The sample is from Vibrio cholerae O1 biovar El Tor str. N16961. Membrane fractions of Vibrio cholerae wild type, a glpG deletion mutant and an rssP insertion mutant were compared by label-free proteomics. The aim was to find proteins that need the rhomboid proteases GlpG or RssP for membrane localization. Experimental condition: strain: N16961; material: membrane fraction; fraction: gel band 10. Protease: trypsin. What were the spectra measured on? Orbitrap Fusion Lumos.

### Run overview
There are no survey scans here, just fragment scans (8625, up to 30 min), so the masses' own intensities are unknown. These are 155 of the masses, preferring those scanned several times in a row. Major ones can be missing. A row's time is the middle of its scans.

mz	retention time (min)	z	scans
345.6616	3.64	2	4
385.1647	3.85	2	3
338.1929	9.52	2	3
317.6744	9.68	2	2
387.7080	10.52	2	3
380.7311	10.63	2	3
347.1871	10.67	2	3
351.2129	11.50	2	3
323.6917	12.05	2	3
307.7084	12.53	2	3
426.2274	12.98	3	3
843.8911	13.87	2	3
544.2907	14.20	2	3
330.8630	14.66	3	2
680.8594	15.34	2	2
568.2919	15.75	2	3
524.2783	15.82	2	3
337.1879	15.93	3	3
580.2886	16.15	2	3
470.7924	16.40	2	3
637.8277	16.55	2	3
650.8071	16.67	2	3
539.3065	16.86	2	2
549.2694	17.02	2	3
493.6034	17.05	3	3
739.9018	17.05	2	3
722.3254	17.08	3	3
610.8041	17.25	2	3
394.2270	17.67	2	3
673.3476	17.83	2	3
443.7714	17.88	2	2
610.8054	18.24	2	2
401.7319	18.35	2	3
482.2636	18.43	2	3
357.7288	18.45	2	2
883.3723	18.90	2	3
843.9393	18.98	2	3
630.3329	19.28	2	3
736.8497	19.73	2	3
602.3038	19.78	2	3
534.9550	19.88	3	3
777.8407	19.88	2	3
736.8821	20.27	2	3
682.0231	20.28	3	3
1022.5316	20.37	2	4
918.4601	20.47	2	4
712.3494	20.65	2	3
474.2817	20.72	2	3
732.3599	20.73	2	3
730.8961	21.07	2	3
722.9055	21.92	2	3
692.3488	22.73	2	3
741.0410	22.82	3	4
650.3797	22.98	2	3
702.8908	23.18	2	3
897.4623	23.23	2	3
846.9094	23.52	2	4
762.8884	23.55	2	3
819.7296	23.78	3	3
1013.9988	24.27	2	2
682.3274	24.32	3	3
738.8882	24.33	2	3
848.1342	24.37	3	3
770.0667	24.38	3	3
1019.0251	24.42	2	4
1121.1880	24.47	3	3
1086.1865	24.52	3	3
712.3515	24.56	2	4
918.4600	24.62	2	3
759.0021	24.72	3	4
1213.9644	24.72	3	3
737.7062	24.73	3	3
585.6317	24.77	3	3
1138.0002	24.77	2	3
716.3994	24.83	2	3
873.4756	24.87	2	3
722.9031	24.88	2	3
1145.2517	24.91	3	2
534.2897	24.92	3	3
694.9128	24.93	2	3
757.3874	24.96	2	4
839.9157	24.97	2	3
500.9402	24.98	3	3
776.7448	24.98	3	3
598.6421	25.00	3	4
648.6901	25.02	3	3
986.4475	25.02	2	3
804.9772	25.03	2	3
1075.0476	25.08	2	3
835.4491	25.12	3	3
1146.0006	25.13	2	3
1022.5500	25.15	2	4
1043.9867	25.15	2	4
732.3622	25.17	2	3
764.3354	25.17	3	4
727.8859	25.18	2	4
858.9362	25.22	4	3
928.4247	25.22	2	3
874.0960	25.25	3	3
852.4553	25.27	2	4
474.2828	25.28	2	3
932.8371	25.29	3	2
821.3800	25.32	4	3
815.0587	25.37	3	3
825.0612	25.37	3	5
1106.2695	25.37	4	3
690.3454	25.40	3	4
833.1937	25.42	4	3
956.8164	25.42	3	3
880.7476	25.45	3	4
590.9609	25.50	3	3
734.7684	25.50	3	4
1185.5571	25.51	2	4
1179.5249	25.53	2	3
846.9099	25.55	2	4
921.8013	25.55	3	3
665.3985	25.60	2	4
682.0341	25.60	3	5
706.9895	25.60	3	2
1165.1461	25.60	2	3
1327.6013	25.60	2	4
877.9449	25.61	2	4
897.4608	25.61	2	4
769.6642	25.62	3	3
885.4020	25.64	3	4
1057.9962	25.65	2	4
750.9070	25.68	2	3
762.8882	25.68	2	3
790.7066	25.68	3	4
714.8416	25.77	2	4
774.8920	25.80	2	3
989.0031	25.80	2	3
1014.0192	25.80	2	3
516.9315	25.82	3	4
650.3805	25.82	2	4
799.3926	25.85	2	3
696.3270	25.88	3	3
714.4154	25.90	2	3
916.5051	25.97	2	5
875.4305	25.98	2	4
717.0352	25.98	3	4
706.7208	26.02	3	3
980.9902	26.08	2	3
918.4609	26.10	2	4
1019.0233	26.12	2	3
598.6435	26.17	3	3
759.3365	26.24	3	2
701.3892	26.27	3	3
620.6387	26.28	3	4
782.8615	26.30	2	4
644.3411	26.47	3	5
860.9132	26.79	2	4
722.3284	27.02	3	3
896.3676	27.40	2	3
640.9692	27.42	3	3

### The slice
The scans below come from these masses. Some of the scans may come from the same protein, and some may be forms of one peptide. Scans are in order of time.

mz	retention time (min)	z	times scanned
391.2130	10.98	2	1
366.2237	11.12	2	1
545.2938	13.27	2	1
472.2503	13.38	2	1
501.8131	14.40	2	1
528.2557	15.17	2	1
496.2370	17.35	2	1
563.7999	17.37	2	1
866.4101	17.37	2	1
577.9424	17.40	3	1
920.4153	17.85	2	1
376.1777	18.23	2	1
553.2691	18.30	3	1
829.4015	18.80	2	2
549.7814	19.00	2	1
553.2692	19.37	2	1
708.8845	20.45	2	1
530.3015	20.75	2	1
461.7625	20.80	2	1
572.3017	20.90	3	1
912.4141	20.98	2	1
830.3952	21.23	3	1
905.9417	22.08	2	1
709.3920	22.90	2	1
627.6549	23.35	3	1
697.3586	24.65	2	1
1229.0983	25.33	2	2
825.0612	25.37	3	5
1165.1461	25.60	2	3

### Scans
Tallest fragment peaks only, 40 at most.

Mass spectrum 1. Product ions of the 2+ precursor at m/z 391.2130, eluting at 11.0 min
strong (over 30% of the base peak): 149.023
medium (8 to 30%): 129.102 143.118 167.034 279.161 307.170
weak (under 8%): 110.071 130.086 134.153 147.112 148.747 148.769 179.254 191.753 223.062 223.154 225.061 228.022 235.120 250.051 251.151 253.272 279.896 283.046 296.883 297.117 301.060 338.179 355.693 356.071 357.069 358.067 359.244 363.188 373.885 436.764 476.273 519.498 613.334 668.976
Peptide call: APHISEK 90%
Source protein: Large ribosomal subunit protein uL23 (rplW, Q9KNY6)
Fragment assignments: 147.11 y1, 363.19 y3, 476.27 y4, 613.33 y5, 307.17 y5++, 355.69 y6++, 129.10 y1-H2O, 130.09 y1-NH3, 110.07 imm. H

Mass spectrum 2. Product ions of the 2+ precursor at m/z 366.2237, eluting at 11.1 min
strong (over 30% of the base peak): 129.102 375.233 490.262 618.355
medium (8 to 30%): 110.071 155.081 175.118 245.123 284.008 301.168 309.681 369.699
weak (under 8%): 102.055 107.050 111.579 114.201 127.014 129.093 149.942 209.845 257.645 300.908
Peptide call: none found

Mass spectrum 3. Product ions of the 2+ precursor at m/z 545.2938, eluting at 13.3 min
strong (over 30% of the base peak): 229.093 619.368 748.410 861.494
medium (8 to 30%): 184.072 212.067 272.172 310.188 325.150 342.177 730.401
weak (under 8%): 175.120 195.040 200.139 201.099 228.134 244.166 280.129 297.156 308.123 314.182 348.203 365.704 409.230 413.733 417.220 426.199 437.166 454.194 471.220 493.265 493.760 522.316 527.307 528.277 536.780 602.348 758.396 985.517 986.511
Peptide call: NNIEPIHPR 99%
Source protein: Lipoprotein, putative (VC_2298, Q9KPR8)
Fragment assignments: 175.12 y1, 272.17 y2, 409.23 y3, 522.32 y4, 619.37 y5, 310.19 y5++, 748.41 y6, 861.49 y7, 229.09 b2, 342.18 b3, 471.22 b4, 730.40 y6-H2O, 365.70 y6-H2O++, 212.07 b2-NH3, 325.15 b3-NH3, 454.19 b4-NH3, 201.10 a2, 314.18 a3, 536.78 precursor-NH3++, 200.14 NI-CO internal, 228.13 NI internal, 348.20 PIH internal

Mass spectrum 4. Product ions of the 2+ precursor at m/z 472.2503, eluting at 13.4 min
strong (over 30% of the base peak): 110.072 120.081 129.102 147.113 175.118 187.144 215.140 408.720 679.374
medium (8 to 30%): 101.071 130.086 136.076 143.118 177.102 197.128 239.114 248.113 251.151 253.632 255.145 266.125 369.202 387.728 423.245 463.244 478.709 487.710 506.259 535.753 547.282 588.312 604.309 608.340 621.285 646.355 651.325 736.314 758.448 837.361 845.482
Peptide call: QNIDAINR 90%
Source protein: RfbG protein (VC_0245, Q9KVA4)
Fragment assignments: 175.12 y1, 588.31 y5, 101.07 a1, 463.24 precursor-H2O++

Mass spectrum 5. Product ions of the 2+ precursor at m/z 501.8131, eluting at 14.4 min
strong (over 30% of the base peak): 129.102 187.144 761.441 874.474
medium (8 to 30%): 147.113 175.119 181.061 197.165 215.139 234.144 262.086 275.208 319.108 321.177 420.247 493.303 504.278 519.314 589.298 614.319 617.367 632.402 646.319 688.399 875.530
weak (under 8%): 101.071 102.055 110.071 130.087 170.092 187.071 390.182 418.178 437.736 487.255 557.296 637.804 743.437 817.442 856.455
Peptide call: KIEIVVSSK 99%
Source protein: RfbG protein (VC_0245, Q9KVA4)
Fragment assignments: 147.11 y1, 234.14 y2, 321.18 y3, 420.25 y4, 519.31 y5, 632.40 y6, 761.44 y7, 129.10 y1-H2O, 130.09 y1-NH3, 743.44 y7-H2O, 493.30 precursor-NH3++, 102.06 imm. E

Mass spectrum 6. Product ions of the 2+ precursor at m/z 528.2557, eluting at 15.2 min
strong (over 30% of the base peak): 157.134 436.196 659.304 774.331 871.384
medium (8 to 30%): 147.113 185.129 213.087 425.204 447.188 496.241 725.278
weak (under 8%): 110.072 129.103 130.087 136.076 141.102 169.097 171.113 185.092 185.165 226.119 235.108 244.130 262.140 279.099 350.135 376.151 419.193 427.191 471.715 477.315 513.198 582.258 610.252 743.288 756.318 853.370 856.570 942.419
Peptide call: LAPDYAYDK 99%
Source protein: Outer membrane protein assembly factor BamB (bamB, Q9KTW8)
Fragment assignments: 147.11 y1, 262.14 y2, 425.20 y3, 496.24 y4, 659.30 y5, 774.33 y6, 871.38 y7, 436.20 y7++, 942.42 y8, 471.72 y8++, 185.13 b2, 129.10 y1-H2O, 130.09 y1-NH3, 244.13 y2-H2O, 756.32 y6-H2O, 853.37 y7-H2O, 427.19 y7-H2O++, 157.13 a2, 141.10 AP-CO internal, 169.10 AP internal, 185.09 PD-CO internal, 213.09 PD internal, 235.11 YA internal, 279.10 DY internal, 350.14 DYA internal, 376.15 PDY internal, 447.19 APDY internal, 513.20 DYAY internal, 610.25 PDYAY internal, 725.28 PDYAYD internal, 136.08 imm. Y

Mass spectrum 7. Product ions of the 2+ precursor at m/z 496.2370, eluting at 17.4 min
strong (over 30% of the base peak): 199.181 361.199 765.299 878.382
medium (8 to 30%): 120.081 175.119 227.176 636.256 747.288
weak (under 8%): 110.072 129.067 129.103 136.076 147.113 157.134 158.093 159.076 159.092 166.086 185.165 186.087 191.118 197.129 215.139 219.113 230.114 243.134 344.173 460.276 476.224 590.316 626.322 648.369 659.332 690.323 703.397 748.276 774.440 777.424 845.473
Peptide call: IIEC(+57.02)DWR 99%
Source protein: Chemotaxis protein CheV, putative (VC_A0954, Q9KKZ6)
Fragment assignments: 175.12 y1, 361.20 y2, 476.22 y3, 636.26 y4, 765.30 y5, 878.38 y6, 227.18 b2, 158.09 y1-NH3, 344.17 y2-NH3, 747.29 y5-H2O, 748.28 y5-NH3, 199.18 a2, 215.14 IE-CO internal, 243.13 IE internal, 159.09 imm. W
Probable second peptide in the scan: FAALESAGVK (2+), giving 147.11 y1, 219.11 b2, 590.32 y6, 703.40 y7, 774.44 y8, 845.47 y9

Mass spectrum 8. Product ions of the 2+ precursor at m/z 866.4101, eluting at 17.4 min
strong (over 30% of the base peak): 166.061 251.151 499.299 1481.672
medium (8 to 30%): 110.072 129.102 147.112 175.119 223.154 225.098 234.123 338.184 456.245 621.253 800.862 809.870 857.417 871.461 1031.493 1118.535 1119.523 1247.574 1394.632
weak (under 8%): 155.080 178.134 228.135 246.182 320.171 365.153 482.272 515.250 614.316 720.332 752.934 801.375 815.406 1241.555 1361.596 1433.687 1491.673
Peptide call: IHSFESC(+57.02)GTVDGPGIR 99%
Source protein: Pyruvate formate-lyase-activating enzyme (VC_1869, Q9KQX8)
Fragment assignments: 175.12 y1, 499.30 y5, 614.32 y6, 871.46 y9, 1031.49 y10, 1118.54 y11, 1247.57 y12, 1394.63 y13, 1481.67 y14, 809.87 y15++, 251.15 b2, 338.18 b3, 482.27 y5-NH3, 800.86 y15-H2O++, 320.17 b3-H2O, 223.15 a2, 857.42 precursor-H2O++, 155.08 GP internal, 225.10 HS internal, 110.07 imm. H

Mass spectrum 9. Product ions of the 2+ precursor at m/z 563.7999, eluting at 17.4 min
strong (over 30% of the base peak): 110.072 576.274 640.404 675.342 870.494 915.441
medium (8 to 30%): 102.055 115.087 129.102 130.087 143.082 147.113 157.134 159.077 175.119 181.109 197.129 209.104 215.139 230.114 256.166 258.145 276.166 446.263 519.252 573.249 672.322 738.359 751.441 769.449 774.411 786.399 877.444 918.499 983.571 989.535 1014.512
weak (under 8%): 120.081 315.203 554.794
Peptide call: HAEMLVGLEK 99%
Source protein: RfbG protein (VC_0245, Q9KVA4)
Fragment assignments: 147.11 y1, 446.26 y4, 918.50 y8, 989.54 y9, 209.10 b2, 738.36 b7, 129.10 y1-H2O, 130.09 y1-NH3, 258.15 y2-H2O, 640.40 y6-H2O, 181.11 a2, 554.79 precursor-H2O++, 102.06 imm. E, 110.07 imm. H
Probable second peptide in the scan: TGAIKEGEEVVGNETR (3+), giving 159.08 b2, 175.12 y1, 230.11 b3, 276.17 y2, 519.25 y4, 576.27 y5, 675.34 y6, 774.41 y7, 786.40 b8, 915.44 b9, 1014.51 b10

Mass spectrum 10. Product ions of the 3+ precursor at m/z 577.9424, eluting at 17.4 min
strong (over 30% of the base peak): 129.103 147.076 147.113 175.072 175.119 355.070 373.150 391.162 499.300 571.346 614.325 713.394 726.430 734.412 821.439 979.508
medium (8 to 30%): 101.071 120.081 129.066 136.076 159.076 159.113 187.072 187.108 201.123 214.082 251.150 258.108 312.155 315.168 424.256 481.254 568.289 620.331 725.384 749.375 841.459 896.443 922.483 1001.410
The same neutral mass as scan 8, in a different charge state and at about the same time. Shared peaks include scan 8's b2, y1, y5 and y6.
Peptide call: IHSFESC(+57.02)GTVDGPGIR 90%
Source protein: Pyruvate formate-lyase-activating enzyme (VC_1869, Q9KQX8)
Fragment assignments: 175.12 y1, 499.30 y5, 614.33 y6, 713.39 y7, 251.15 b2, 1001.41 b9-H2O, 120.08 imm. F

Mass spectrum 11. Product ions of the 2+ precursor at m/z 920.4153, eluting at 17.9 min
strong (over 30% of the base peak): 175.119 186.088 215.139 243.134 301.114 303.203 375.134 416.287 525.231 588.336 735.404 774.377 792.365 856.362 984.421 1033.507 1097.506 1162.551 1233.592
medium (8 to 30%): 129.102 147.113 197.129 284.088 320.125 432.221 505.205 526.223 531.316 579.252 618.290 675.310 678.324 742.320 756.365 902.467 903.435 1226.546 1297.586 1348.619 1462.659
Peptide call: EIANDAELQNYM(+15.99)QER 99%
Source protein: Lipoprotein, putative (VC_2298, Q9KPR8)
Fragment assignments: 175.12 y1, 432.22 y3, 579.25 y4, 742.32 y5, 856.36 y6, 984.42 y7, 1097.51 y8, 1226.55 y9, 1297.59 y10, 243.13 b2, 678.32 y5-CH4SO, 792.37 y6-CH4SO, 1033.51 y8-CH4SO, 1162.55 y9-CH4SO, 1233.59 y10-CH4SO, 1348.62 y11-CH4SO, 1462.66 y12-CH4SO, 525.23 b5-H2O, 215.14 a2, 301.11 AND internal

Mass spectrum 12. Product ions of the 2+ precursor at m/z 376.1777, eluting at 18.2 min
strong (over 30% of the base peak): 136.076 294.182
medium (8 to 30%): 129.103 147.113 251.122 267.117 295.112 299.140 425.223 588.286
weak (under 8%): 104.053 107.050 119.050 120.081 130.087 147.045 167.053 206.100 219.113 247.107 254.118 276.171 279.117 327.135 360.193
Peptide call: no reliable match

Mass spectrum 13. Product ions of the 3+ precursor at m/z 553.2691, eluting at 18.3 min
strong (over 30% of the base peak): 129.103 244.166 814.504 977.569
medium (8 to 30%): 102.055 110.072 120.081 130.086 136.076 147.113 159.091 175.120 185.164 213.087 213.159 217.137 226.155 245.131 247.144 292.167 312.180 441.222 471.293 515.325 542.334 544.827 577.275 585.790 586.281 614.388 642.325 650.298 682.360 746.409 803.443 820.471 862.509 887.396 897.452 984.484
Peptide call: SGTELWSNTQLEHR 99%
Source protein: Outer membrane protein assembly factor BamB (bamB, Q9KTW8)
Fragment assignments: 175.12 y1, 312.18 y2, 441.22 y3, 682.36 y5, 897.45 y7, 984.48 y8, 585.79 y9++, 642.33 y10++, 577.28 y9-NH3++, 102.06 imm. E, 110.07 imm. H, 159.09 imm. W
Probable second peptide in the scan: KYSIVSALPK (2+), giving 147.11 y1, 244.17 y2, 292.17 b2, 614.39 y6, 814.50 y8, 862.51 b8, 977.57 y9

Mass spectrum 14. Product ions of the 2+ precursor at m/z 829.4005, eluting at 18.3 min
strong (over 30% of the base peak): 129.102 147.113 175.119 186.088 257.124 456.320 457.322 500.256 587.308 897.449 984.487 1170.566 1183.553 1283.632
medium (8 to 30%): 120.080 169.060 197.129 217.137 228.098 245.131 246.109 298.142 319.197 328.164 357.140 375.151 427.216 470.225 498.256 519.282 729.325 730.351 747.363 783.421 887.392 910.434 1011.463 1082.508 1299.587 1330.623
Same neutral mass as scan 13, at another charge and at about the same time. Recurring here: scan 13's y1, y7 and y8.
Peptide call: SGTELWSNTQLEHR 99%
Source protein: Outer membrane protein assembly factor BamB (bamB, Q9KTW8)
Fragment assignments: 175.12 y1, 783.42 y6, 897.45 y7, 984.49 y8, 1170.57 y9, 246.11 b3, 375.15 b4, 228.10 b3-H2O, 357.14 b4-H2O, 470.23 b5-H2O
Probable second peptide in the scan: MLLPDTVGTGGDSHTR (2+), giving 245.13 b2, 500.26 y4, 729.33 y7, 887.39 y9, 1299.59 y13

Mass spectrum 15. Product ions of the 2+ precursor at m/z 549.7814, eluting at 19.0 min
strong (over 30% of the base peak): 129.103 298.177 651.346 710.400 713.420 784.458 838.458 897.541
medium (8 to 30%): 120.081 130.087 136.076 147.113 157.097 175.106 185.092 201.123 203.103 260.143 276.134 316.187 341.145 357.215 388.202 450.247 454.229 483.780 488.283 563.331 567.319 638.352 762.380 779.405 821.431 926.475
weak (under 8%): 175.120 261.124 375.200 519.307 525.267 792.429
Peptide call: ATFQYLAER 99%
Source protein: Methyltransferase-related protein (VC_0113, Q9KVM8)
Fragment assignments: 175.12 y1, 375.20 y3, 488.28 y4, 651.35 y5, 779.41 y6, 926.48 y7, 762.38 y6-NH3, 120.08 imm. F, 136.08 imm. Y
Probable second peptide in the scan: MKQFIFGAR (2+), giving 260.14 b2, 388.20 b3, 450.25 y4, 563.33 y5, 710.40 y6, 838.46 y7

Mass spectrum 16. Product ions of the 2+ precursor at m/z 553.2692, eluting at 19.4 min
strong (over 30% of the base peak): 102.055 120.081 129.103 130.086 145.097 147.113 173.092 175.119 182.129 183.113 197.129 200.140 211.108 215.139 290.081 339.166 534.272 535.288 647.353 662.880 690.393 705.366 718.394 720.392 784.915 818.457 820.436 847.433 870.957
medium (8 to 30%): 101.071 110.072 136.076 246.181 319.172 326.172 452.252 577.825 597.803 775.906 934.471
Peptide call: NGSEALDLMR 90%
Source protein: Chemotaxis protein CheV, putative (VC_A0954, Q9KKZ6)
Fragment assignments: 175.12 y1, 534.27 y4, 647.35 y5, 718.39 y6, 847.43 y7, 934.47 y8, 102.06 imm. E

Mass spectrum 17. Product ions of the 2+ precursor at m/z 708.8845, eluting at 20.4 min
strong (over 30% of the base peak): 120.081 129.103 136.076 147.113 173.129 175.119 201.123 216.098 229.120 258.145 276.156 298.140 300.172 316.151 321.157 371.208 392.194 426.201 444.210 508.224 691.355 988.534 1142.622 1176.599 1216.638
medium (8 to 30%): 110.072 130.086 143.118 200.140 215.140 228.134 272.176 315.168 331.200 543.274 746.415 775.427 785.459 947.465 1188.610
Peptide call: VTDISEQLSLSPK 90%
Source protein: Transcriptional regulator, LuxR family (VC_1213, Q9KSP3)
Fragment assignments: 147.11 y1, 331.20 y3, 988.53 y9, 1216.64 y11, 201.12 b2, 316.15 b3, 129.10 y1-H2O, 130.09 y1-NH3, 298.14 b3-H2O, 173.13 a2

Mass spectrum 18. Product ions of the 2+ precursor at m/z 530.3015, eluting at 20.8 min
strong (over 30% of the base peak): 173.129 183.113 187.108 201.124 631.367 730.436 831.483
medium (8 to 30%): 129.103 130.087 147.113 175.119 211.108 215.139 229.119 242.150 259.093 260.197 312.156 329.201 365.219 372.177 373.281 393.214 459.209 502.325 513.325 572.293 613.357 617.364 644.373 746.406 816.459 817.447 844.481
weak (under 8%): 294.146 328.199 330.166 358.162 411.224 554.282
Peptide call: EVTVEEIIK 99%
Source protein: Pyruvate formate-lyase-activating enzyme (VC_1869, Q9KQX8)
Fragment assignments: 147.11 y1, 260.20 y2, 373.28 y3, 502.33 y4, 631.37 y5, 730.44 y6, 831.48 y7, 229.12 b2, 330.17 b3, 129.10 y1-H2O, 130.09 y1-NH3, 613.36 y5-H2O, 211.11 b2-H2O, 312.16 b3-H2O, 411.22 b4-H2O, 201.12 a2, 259.09 EE internal, 358.16 VEE internal, 372.18 EEI internal, 459.21 TVEE internal

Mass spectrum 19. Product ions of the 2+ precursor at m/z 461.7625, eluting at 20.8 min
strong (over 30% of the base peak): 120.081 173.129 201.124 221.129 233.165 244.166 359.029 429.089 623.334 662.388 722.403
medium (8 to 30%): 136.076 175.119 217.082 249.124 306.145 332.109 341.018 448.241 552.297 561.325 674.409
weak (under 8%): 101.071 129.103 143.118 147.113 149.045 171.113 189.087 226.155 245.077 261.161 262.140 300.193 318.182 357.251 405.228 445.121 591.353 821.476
Peptide call: TVVAFMVR 99%
Source protein: Chemotaxis protein CheV, putative (VC_A0954, Q9KKZ6)
Fragment assignments: 175.12 y1, 405.23 y3, 552.30 y4, 623.33 y5, 722.40 y6, 821.48 y7, 201.12 b2, 300.19 b3, 173.13 a2, 143.12 VA-CO internal, 171.11 VA internal, 318.18 VAF internal, 120.08 imm. F

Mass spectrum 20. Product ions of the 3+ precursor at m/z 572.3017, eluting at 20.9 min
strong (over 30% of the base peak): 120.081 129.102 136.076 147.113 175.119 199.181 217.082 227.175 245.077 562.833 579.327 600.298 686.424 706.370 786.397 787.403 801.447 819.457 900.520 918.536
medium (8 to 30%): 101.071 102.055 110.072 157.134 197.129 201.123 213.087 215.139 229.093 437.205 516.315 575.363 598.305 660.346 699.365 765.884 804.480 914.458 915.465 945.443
Peptide call: LAPDYAYDKVFVASR 60%; else anything else 40%
Source protein: Outer membrane protein assembly factor BamB (bamB, Q9KTW8), if the peptide is right
Fragment assignments: 175.12 y1, 579.33 y5, 765.88 y13++, 157.13 a2, 120.08 imm. F, 136.08 imm. Y

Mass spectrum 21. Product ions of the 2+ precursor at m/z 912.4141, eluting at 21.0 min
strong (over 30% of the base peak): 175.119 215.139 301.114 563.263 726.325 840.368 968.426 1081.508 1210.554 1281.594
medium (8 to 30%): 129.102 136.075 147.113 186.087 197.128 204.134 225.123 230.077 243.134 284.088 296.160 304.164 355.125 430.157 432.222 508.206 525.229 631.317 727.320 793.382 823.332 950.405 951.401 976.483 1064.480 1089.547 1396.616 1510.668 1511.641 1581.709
Relative to scan 11, this peptide measures about 16.00 Da lighter. Recurring here: scan 11's b2, y1 and y3. Shifted by that mass: that scan's y4 to 563.26, y5 to 726.33, y6 to 840.37, y7 to 968.43, y8 to 1081.51.
Peptide call: EIANDAELQNYMQER 99%
Source protein: Lipoprotein, putative (VC_2298, Q9KPR8)
Fragment assignments: 175.12 y1, 304.16 y2, 432.22 y3, 563.26 y4, 726.33 y5, 840.37 y6, 968.43 y7, 1081.51 y8, 1210.55 y9, 1281.59 y10, 1396.62 y11, 1510.67 y12, 1581.71 y13, 243.13 b2, 823.33 y6-NH3, 950.41 y7-H2O, 951.40 y7-NH3, 1064.48 y8-NH3, 225.12 b2-H2O, 296.16 b3-H2O, 525.23 b5-H2O, 215.14 a2, 186.09 AN internal, 230.08 ND internal, 301.11 AND internal, 430.16 NDAE internal, 136.08 imm. Y

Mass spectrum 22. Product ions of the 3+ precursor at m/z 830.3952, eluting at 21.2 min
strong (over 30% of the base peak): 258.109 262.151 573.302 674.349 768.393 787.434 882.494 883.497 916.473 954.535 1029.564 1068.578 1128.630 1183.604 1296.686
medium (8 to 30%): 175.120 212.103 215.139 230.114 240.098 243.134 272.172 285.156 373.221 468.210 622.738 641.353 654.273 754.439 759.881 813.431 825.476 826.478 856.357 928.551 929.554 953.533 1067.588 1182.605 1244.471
Peptide call: HSIM(+15.99)ENQM(+15.99)DGSVVLEITAETPR 90%
Source protein: Lipoprotein, putative (VC_2298, Q9KPR8)
Fragment assignments: 175.12 y1, 272.17 y2, 373.22 y3, 573.30 y5, 674.35 y6, 787.43 y7, 916.47 y8, 1029.56 y9, 1128.63 y10, 856.36 b7, 1244.47 b11-H2O, 622.74 b11-H2O++

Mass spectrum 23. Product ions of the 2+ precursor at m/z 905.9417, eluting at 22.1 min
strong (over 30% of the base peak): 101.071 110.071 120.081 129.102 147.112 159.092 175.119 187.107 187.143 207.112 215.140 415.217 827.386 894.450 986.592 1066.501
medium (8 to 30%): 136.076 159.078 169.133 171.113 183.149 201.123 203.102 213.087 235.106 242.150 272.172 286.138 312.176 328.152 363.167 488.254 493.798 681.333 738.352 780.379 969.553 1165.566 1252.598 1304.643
Peptide call: TLWSASVGDGVGHYFSK 99%
Source protein: Outer membrane protein assembly factor BamB (bamB, Q9KTW8)
Fragment assignments: 147.11 y1, 681.33 y5, 738.35 y6, 894.45 y8, 1066.50 y10, 1165.57 y11, 1252.60 y12, 215.14 b2, 488.25 b4, 129.10 y1-H2O, 780.38 b15-H2O++, 187.14 a2, 159.08 SA internal, 187.11 SV internal, 207.11 FS-CO internal, 235.11 FS internal, 110.07 imm. H, 120.08 imm. F, 136.08 imm. Y, 159.09 imm. W

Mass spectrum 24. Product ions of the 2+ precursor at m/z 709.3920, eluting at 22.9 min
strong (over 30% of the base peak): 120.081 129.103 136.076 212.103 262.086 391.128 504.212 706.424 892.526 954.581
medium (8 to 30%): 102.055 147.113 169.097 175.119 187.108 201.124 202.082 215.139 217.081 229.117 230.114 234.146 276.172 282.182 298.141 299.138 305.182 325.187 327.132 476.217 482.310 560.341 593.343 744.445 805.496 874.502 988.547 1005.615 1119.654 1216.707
Peptide call: SNPNISVLTLGFR 99%
Source protein: RfbG protein (VC_0245, Q9KVA4)
Fragment assignments: 175.12 y1, 593.34 y5, 706.42 y6, 805.50 y7, 892.53 y8, 1005.62 y9, 1119.65 y10, 1216.71 y11, 202.08 b2, 299.14 b3, 325.19 PNI internal, 120.08 imm. F

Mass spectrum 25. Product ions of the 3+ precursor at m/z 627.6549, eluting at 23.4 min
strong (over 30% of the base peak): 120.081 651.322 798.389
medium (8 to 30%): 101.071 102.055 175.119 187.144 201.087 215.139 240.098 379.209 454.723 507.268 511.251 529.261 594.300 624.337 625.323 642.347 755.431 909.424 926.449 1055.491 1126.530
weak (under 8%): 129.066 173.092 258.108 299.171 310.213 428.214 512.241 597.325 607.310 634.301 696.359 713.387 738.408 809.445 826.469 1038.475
Peptide call: ITLENALAEQFGSQGFR 99%
Source protein: Lipoprotein, putative (VC_2298, Q9KPR8)
Fragment assignments: 175.12 y1, 379.21 y3, 507.27 y4, 594.30 y5, 651.32 y6, 798.39 y7, 926.45 y8, 1055.49 y9, 1126.53 y10, 215.14 b2, 642.35 b6, 755.43 b7, 826.47 b8, 634.30 y6-NH3, 909.42 y8-NH3, 454.72 y8-H2O++, 1038.48 y9-NH3, 310.21 b3-H2O, 624.34 b6-H2O, 625.32 b6-NH3, 738.41 b7-NH3, 809.45 b8-NH3, 187.14 a2, 173.09 AE-CO internal, 201.09 AE internal, 240.10 EQ-H2O internal, 258.11 EQ internal, 299.17 NAL internal, 428.21 LENA internal, 101.07 imm. Q, 102.06 imm. E, 120.08 imm. F

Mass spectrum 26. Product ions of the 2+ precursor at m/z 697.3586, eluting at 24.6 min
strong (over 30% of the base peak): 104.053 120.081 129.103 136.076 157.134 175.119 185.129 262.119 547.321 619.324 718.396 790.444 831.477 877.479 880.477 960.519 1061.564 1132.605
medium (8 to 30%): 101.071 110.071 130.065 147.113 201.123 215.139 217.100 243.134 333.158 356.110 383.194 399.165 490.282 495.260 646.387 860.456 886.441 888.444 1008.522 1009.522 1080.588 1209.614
Peptide call: FNATELVEAMLR 99%
Source protein: Chemotaxis protein CheV, putative (VC_A0954, Q9KKZ6)
Fragment assignments: 175.12 y1, 490.28 y4, 619.32 y5, 718.40 y6, 831.48 y7, 960.52 y8, 1061.56 y9, 1132.61 y10, 262.12 b2, 333.16 b3, 215.14 EL-CO internal, 243.13 EL internal, 104.05 imm. M, 120.08 imm. F
Probable second peptide in the scan: IAAEMVDSMMMSGSVSAITR (3+), giving 185.13 b2, 547.32 y5, 646.39 y6, 790.44 y8, 877.48 y9, 1008.52 y10

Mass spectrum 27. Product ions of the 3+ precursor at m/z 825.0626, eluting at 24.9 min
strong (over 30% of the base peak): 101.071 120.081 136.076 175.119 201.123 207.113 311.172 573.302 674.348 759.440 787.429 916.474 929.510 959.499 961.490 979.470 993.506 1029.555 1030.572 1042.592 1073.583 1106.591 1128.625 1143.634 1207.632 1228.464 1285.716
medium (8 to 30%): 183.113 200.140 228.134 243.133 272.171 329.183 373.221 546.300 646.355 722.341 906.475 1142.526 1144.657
Against scan 22, this peptide measures about 16.00 Da lighter. Recurring here: scan 22's y2, y3, y5, y6, y7, y8, y9 and y10.
Peptide call: HSIMENQM(+15.99)DGSVVLEITAETPR 50%; else HSIM(+15.99)ENQMDGSVVLEITAETPR 35%
Source protein: Lipoprotein, putative (VC_2298, Q9KPR8)
Fragment assignments under the best match: 175.12 y1, 272.17 y2, 373.22 y3, 573.30 y5, 674.35 y6, 787.43 y7, 916.47 y8, 1029.56 y9, 1128.63 y10, 1228.46 b11-H2O, 101.07 imm. Q

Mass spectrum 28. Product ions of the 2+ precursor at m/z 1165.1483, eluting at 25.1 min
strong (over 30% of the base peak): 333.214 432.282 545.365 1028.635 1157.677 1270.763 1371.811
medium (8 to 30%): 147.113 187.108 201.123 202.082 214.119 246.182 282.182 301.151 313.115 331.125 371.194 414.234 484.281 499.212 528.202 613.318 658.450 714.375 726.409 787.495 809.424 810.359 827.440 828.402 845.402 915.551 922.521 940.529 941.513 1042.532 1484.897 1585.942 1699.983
Peptide call: LSVNSENTITLEIQELLVSVK 99%
Source protein: Lipoprotein, putative (VC_2298, Q9KPR8)
Fragment assignments: 147.11 y1, 246.18 y2, 333.21 y3, 432.28 y4, 545.37 y5, 658.45 y6, 787.50 y7, 915.55 y8, 1028.64 y9, 1157.68 y10, 1270.76 y11, 1371.81 y12, 1484.90 y13, 1585.94 y14, 1699.98 y15, 201.12 b2, 414.23 b4, 845.40 b8, 282.18 b3-H2O, 187.11 SV internal, 202.08 NS internal, 214.12 VN internal, 301.15 SVN internal, 313.12 NSE-H2O internal, 331.13 NSE internal, 371.19 EIQ internal

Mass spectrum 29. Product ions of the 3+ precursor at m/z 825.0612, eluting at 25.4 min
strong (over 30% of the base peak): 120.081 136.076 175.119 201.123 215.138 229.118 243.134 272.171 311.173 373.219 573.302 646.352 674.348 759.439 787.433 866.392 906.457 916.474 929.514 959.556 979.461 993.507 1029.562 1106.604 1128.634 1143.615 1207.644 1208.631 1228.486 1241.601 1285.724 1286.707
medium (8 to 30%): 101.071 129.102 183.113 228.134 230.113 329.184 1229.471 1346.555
Compared with scan 22, the neutral mass is about 16.00 Da lighter. Recurring here: scan 22's y2, y3, y5, y6, y7, y8, y9 and y10.
Peptide call: HSIMENQM(+15.99)DGSVVLEITAETPR 50%; else HSIM(+15.99)ENQMDGSVVLEITAETPR 35%
Source protein: Lipoprotein, putative (VC_2298, Q9KPR8)
Fragment assignments under the best match: 175.12 y1, 272.17 y2, 373.22 y3, 573.30 y5, 674.35 y6, 787.43 y7, 916.47 y8, 1029.56 y9, 1128.63 y10, 1228.49 b11-H2O, 1229.47 b11-NH3, 101.07 imm. Q

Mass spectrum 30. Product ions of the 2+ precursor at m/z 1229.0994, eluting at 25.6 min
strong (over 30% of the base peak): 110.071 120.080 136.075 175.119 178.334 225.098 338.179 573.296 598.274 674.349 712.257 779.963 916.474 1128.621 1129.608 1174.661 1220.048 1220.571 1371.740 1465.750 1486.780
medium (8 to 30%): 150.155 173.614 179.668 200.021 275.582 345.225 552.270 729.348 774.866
Against scan 22, the neutral mass is about 31.98 Da lighter. Shared peaks include that scan's y1, y5, y6, y8 and y10.
Peptide call: HSIMENQMDGSVVLEITAETPR 90%
Source protein: Lipoprotein, putative (VC_2298, Q9KPR8)
Fragment assignments: 175.12 y1, 573.30 y5, 674.35 y6, 916.47 y8, 1128.62 y10, 1371.74 y13, 1486.78 y14, 225.10 b2, 338.18 b3, 598.27 b5, 1220.57 precursor-NH3++, 110.07 imm. H

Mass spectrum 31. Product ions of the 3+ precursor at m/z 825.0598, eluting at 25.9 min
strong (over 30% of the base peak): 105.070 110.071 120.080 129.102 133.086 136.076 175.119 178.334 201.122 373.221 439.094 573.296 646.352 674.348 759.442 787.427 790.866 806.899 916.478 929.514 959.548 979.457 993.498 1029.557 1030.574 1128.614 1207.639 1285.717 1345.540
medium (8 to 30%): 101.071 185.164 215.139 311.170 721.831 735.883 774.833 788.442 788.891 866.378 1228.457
Compared with scan 22, the neutral mass is about 16.01 Da lighter. The peaks in common include scan 22's y1, y3, y5, y6, y7, y8, y9 and y10.
Peptide call: HSIMENQM(+15.99)DGSVVLEITAETPR 50%; else HSIM(+15.99)ENQMDGSVVLEITAETPR 35%
Source protein: Lipoprotein, putative (VC_2298, Q9KPR8)
Fragment assignments under the best match: 175.12 y1, 373.22 y3, 573.30 y5, 674.35 y6, 787.43 y7, 916.48 y8, 1029.56 y9, 1128.61 y10, 1345.54 b12, 1228.46 b11-H2O, 101.07 imm. Q, 110.07 imm. H

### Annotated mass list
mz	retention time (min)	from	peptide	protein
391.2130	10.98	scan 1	APHISEK	rplW
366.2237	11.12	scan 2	unknown	-
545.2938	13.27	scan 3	NNIEPIHPR	Lipoprotein, putative (Q9KPR8)
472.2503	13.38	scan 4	QNIDAINR	RfbG protein (Q9KVA4)
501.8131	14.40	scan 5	KIEIVVSSK	RfbG protein (Q9KVA4)
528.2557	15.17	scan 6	LAPDYAYDK	bamB
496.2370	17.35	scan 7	IIEC(+57.02)DWR	Chemotaxis protein CheV, putative (Q9KKZ6)
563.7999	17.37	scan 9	HAEMLVGLEK	RfbG protein (Q9KVA4)
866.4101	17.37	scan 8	IHSFESC(+57.02)GTVDGPGIR	Pyruvate formate-lyase-activating enzyme (Q9KQX8)
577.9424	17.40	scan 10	IHSFESC(+57.02)GTVDGPGIR	Pyruvate formate-lyase-activating enzyme (Q9KQX8)
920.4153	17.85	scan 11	EIANDAELQNYM(+15.99)QER	Lipoprotein, putative (Q9KPR8)
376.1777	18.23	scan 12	unknown	-
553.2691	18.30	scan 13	SGTELWSNTQLEHR	bamB
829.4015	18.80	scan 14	SGTELWSNTQLEHR	bamB
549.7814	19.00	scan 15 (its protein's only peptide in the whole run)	ATFQYLAER	Methyltransferase-related protein (Q9KVM8) (rests on one peptide)
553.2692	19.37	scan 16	NGSEALDLMR	Chemotaxis protein CheV, putative (Q9KKZ6)
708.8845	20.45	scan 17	VTDISEQLSLSPK	Transcriptional regulator, LuxR family (Q9KSP3)
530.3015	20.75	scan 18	EVTVEEIIK	Pyruvate formate-lyase-activating enzyme (Q9KQX8)
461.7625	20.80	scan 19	TVVAFMVR	Chemotaxis protein CheV, putative (Q9KKZ6)
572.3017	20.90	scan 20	LAPDYAYDKVFVASR (uncertain)	bamB, if the peptide is right
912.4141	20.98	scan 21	EIANDAELQNYMQER	Lipoprotein, putative (Q9KPR8)
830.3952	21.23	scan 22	HSIM(+15.99)ENQM(+15.99)DGSVVLEITAETPR	Lipoprotein, putative (Q9KPR8)
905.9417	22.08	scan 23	TLWSASVGDGVGHYFSK	bamB
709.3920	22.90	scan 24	SNPNISVLTLGFR	RfbG protein (Q9KVA4)
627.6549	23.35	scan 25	ITLENALAEQFGSQGFR	Lipoprotein, putative (Q9KPR8)
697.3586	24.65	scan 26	FNATELVEAMLR	Chemotaxis protein CheV, putative (Q9KKZ6)
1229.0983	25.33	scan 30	HSIMENQMDGSVVLEITAETPR	Lipoprotein, putative (Q9KPR8)
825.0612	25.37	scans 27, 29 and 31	HSIMENQM(+15.99)DGSVVLEITAETPR (site uncertain)	Lipoprotein, putative (Q9KPR8)
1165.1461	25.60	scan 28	LSVNSENTITLEIQELLVSVK	Lipoprotein, putative (Q9KPR8)

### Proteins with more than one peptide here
- Scans 3, 11, 21, 22, 25, 27, 28, 29, 30 and 31: 5 peptides of Lipoprotein, putative (VC_2298, Q9KPR8). These scans cover residues 79-87, 92-151 and 189-203 of its 206 residues.
- Scans 4, 5, 9 and 24: 4 peptides of RfbG protein (VC_0245, Q9KVA4). These scans cover residues 43-74 and 434-441 of its 463 residues.
- Scans 6, 13, 14 and 23: 3 peptides of Outer membrane protein assembly factor BamB (bamB, Q9KTW8). These scans cover residues 44-69 and 304-317 of its 386 residues. Scan 20 may belong here too.
- Scans 7, 16, 19 and 26: 4 peptides of Chemotaxis protein CheV, putative (VC_A0954, Q9KKZ6). These scans cover residues 95-102, 107-113, 205-214 and 282-293 of its 306 residues.
- Scans 8, 10 and 18: 2 peptides of Pyruvate formate-lyase-activating enzyme (VC_1869, Q9KQX8). These scans cover residues 7-22 and 50-58 of its 246 residues.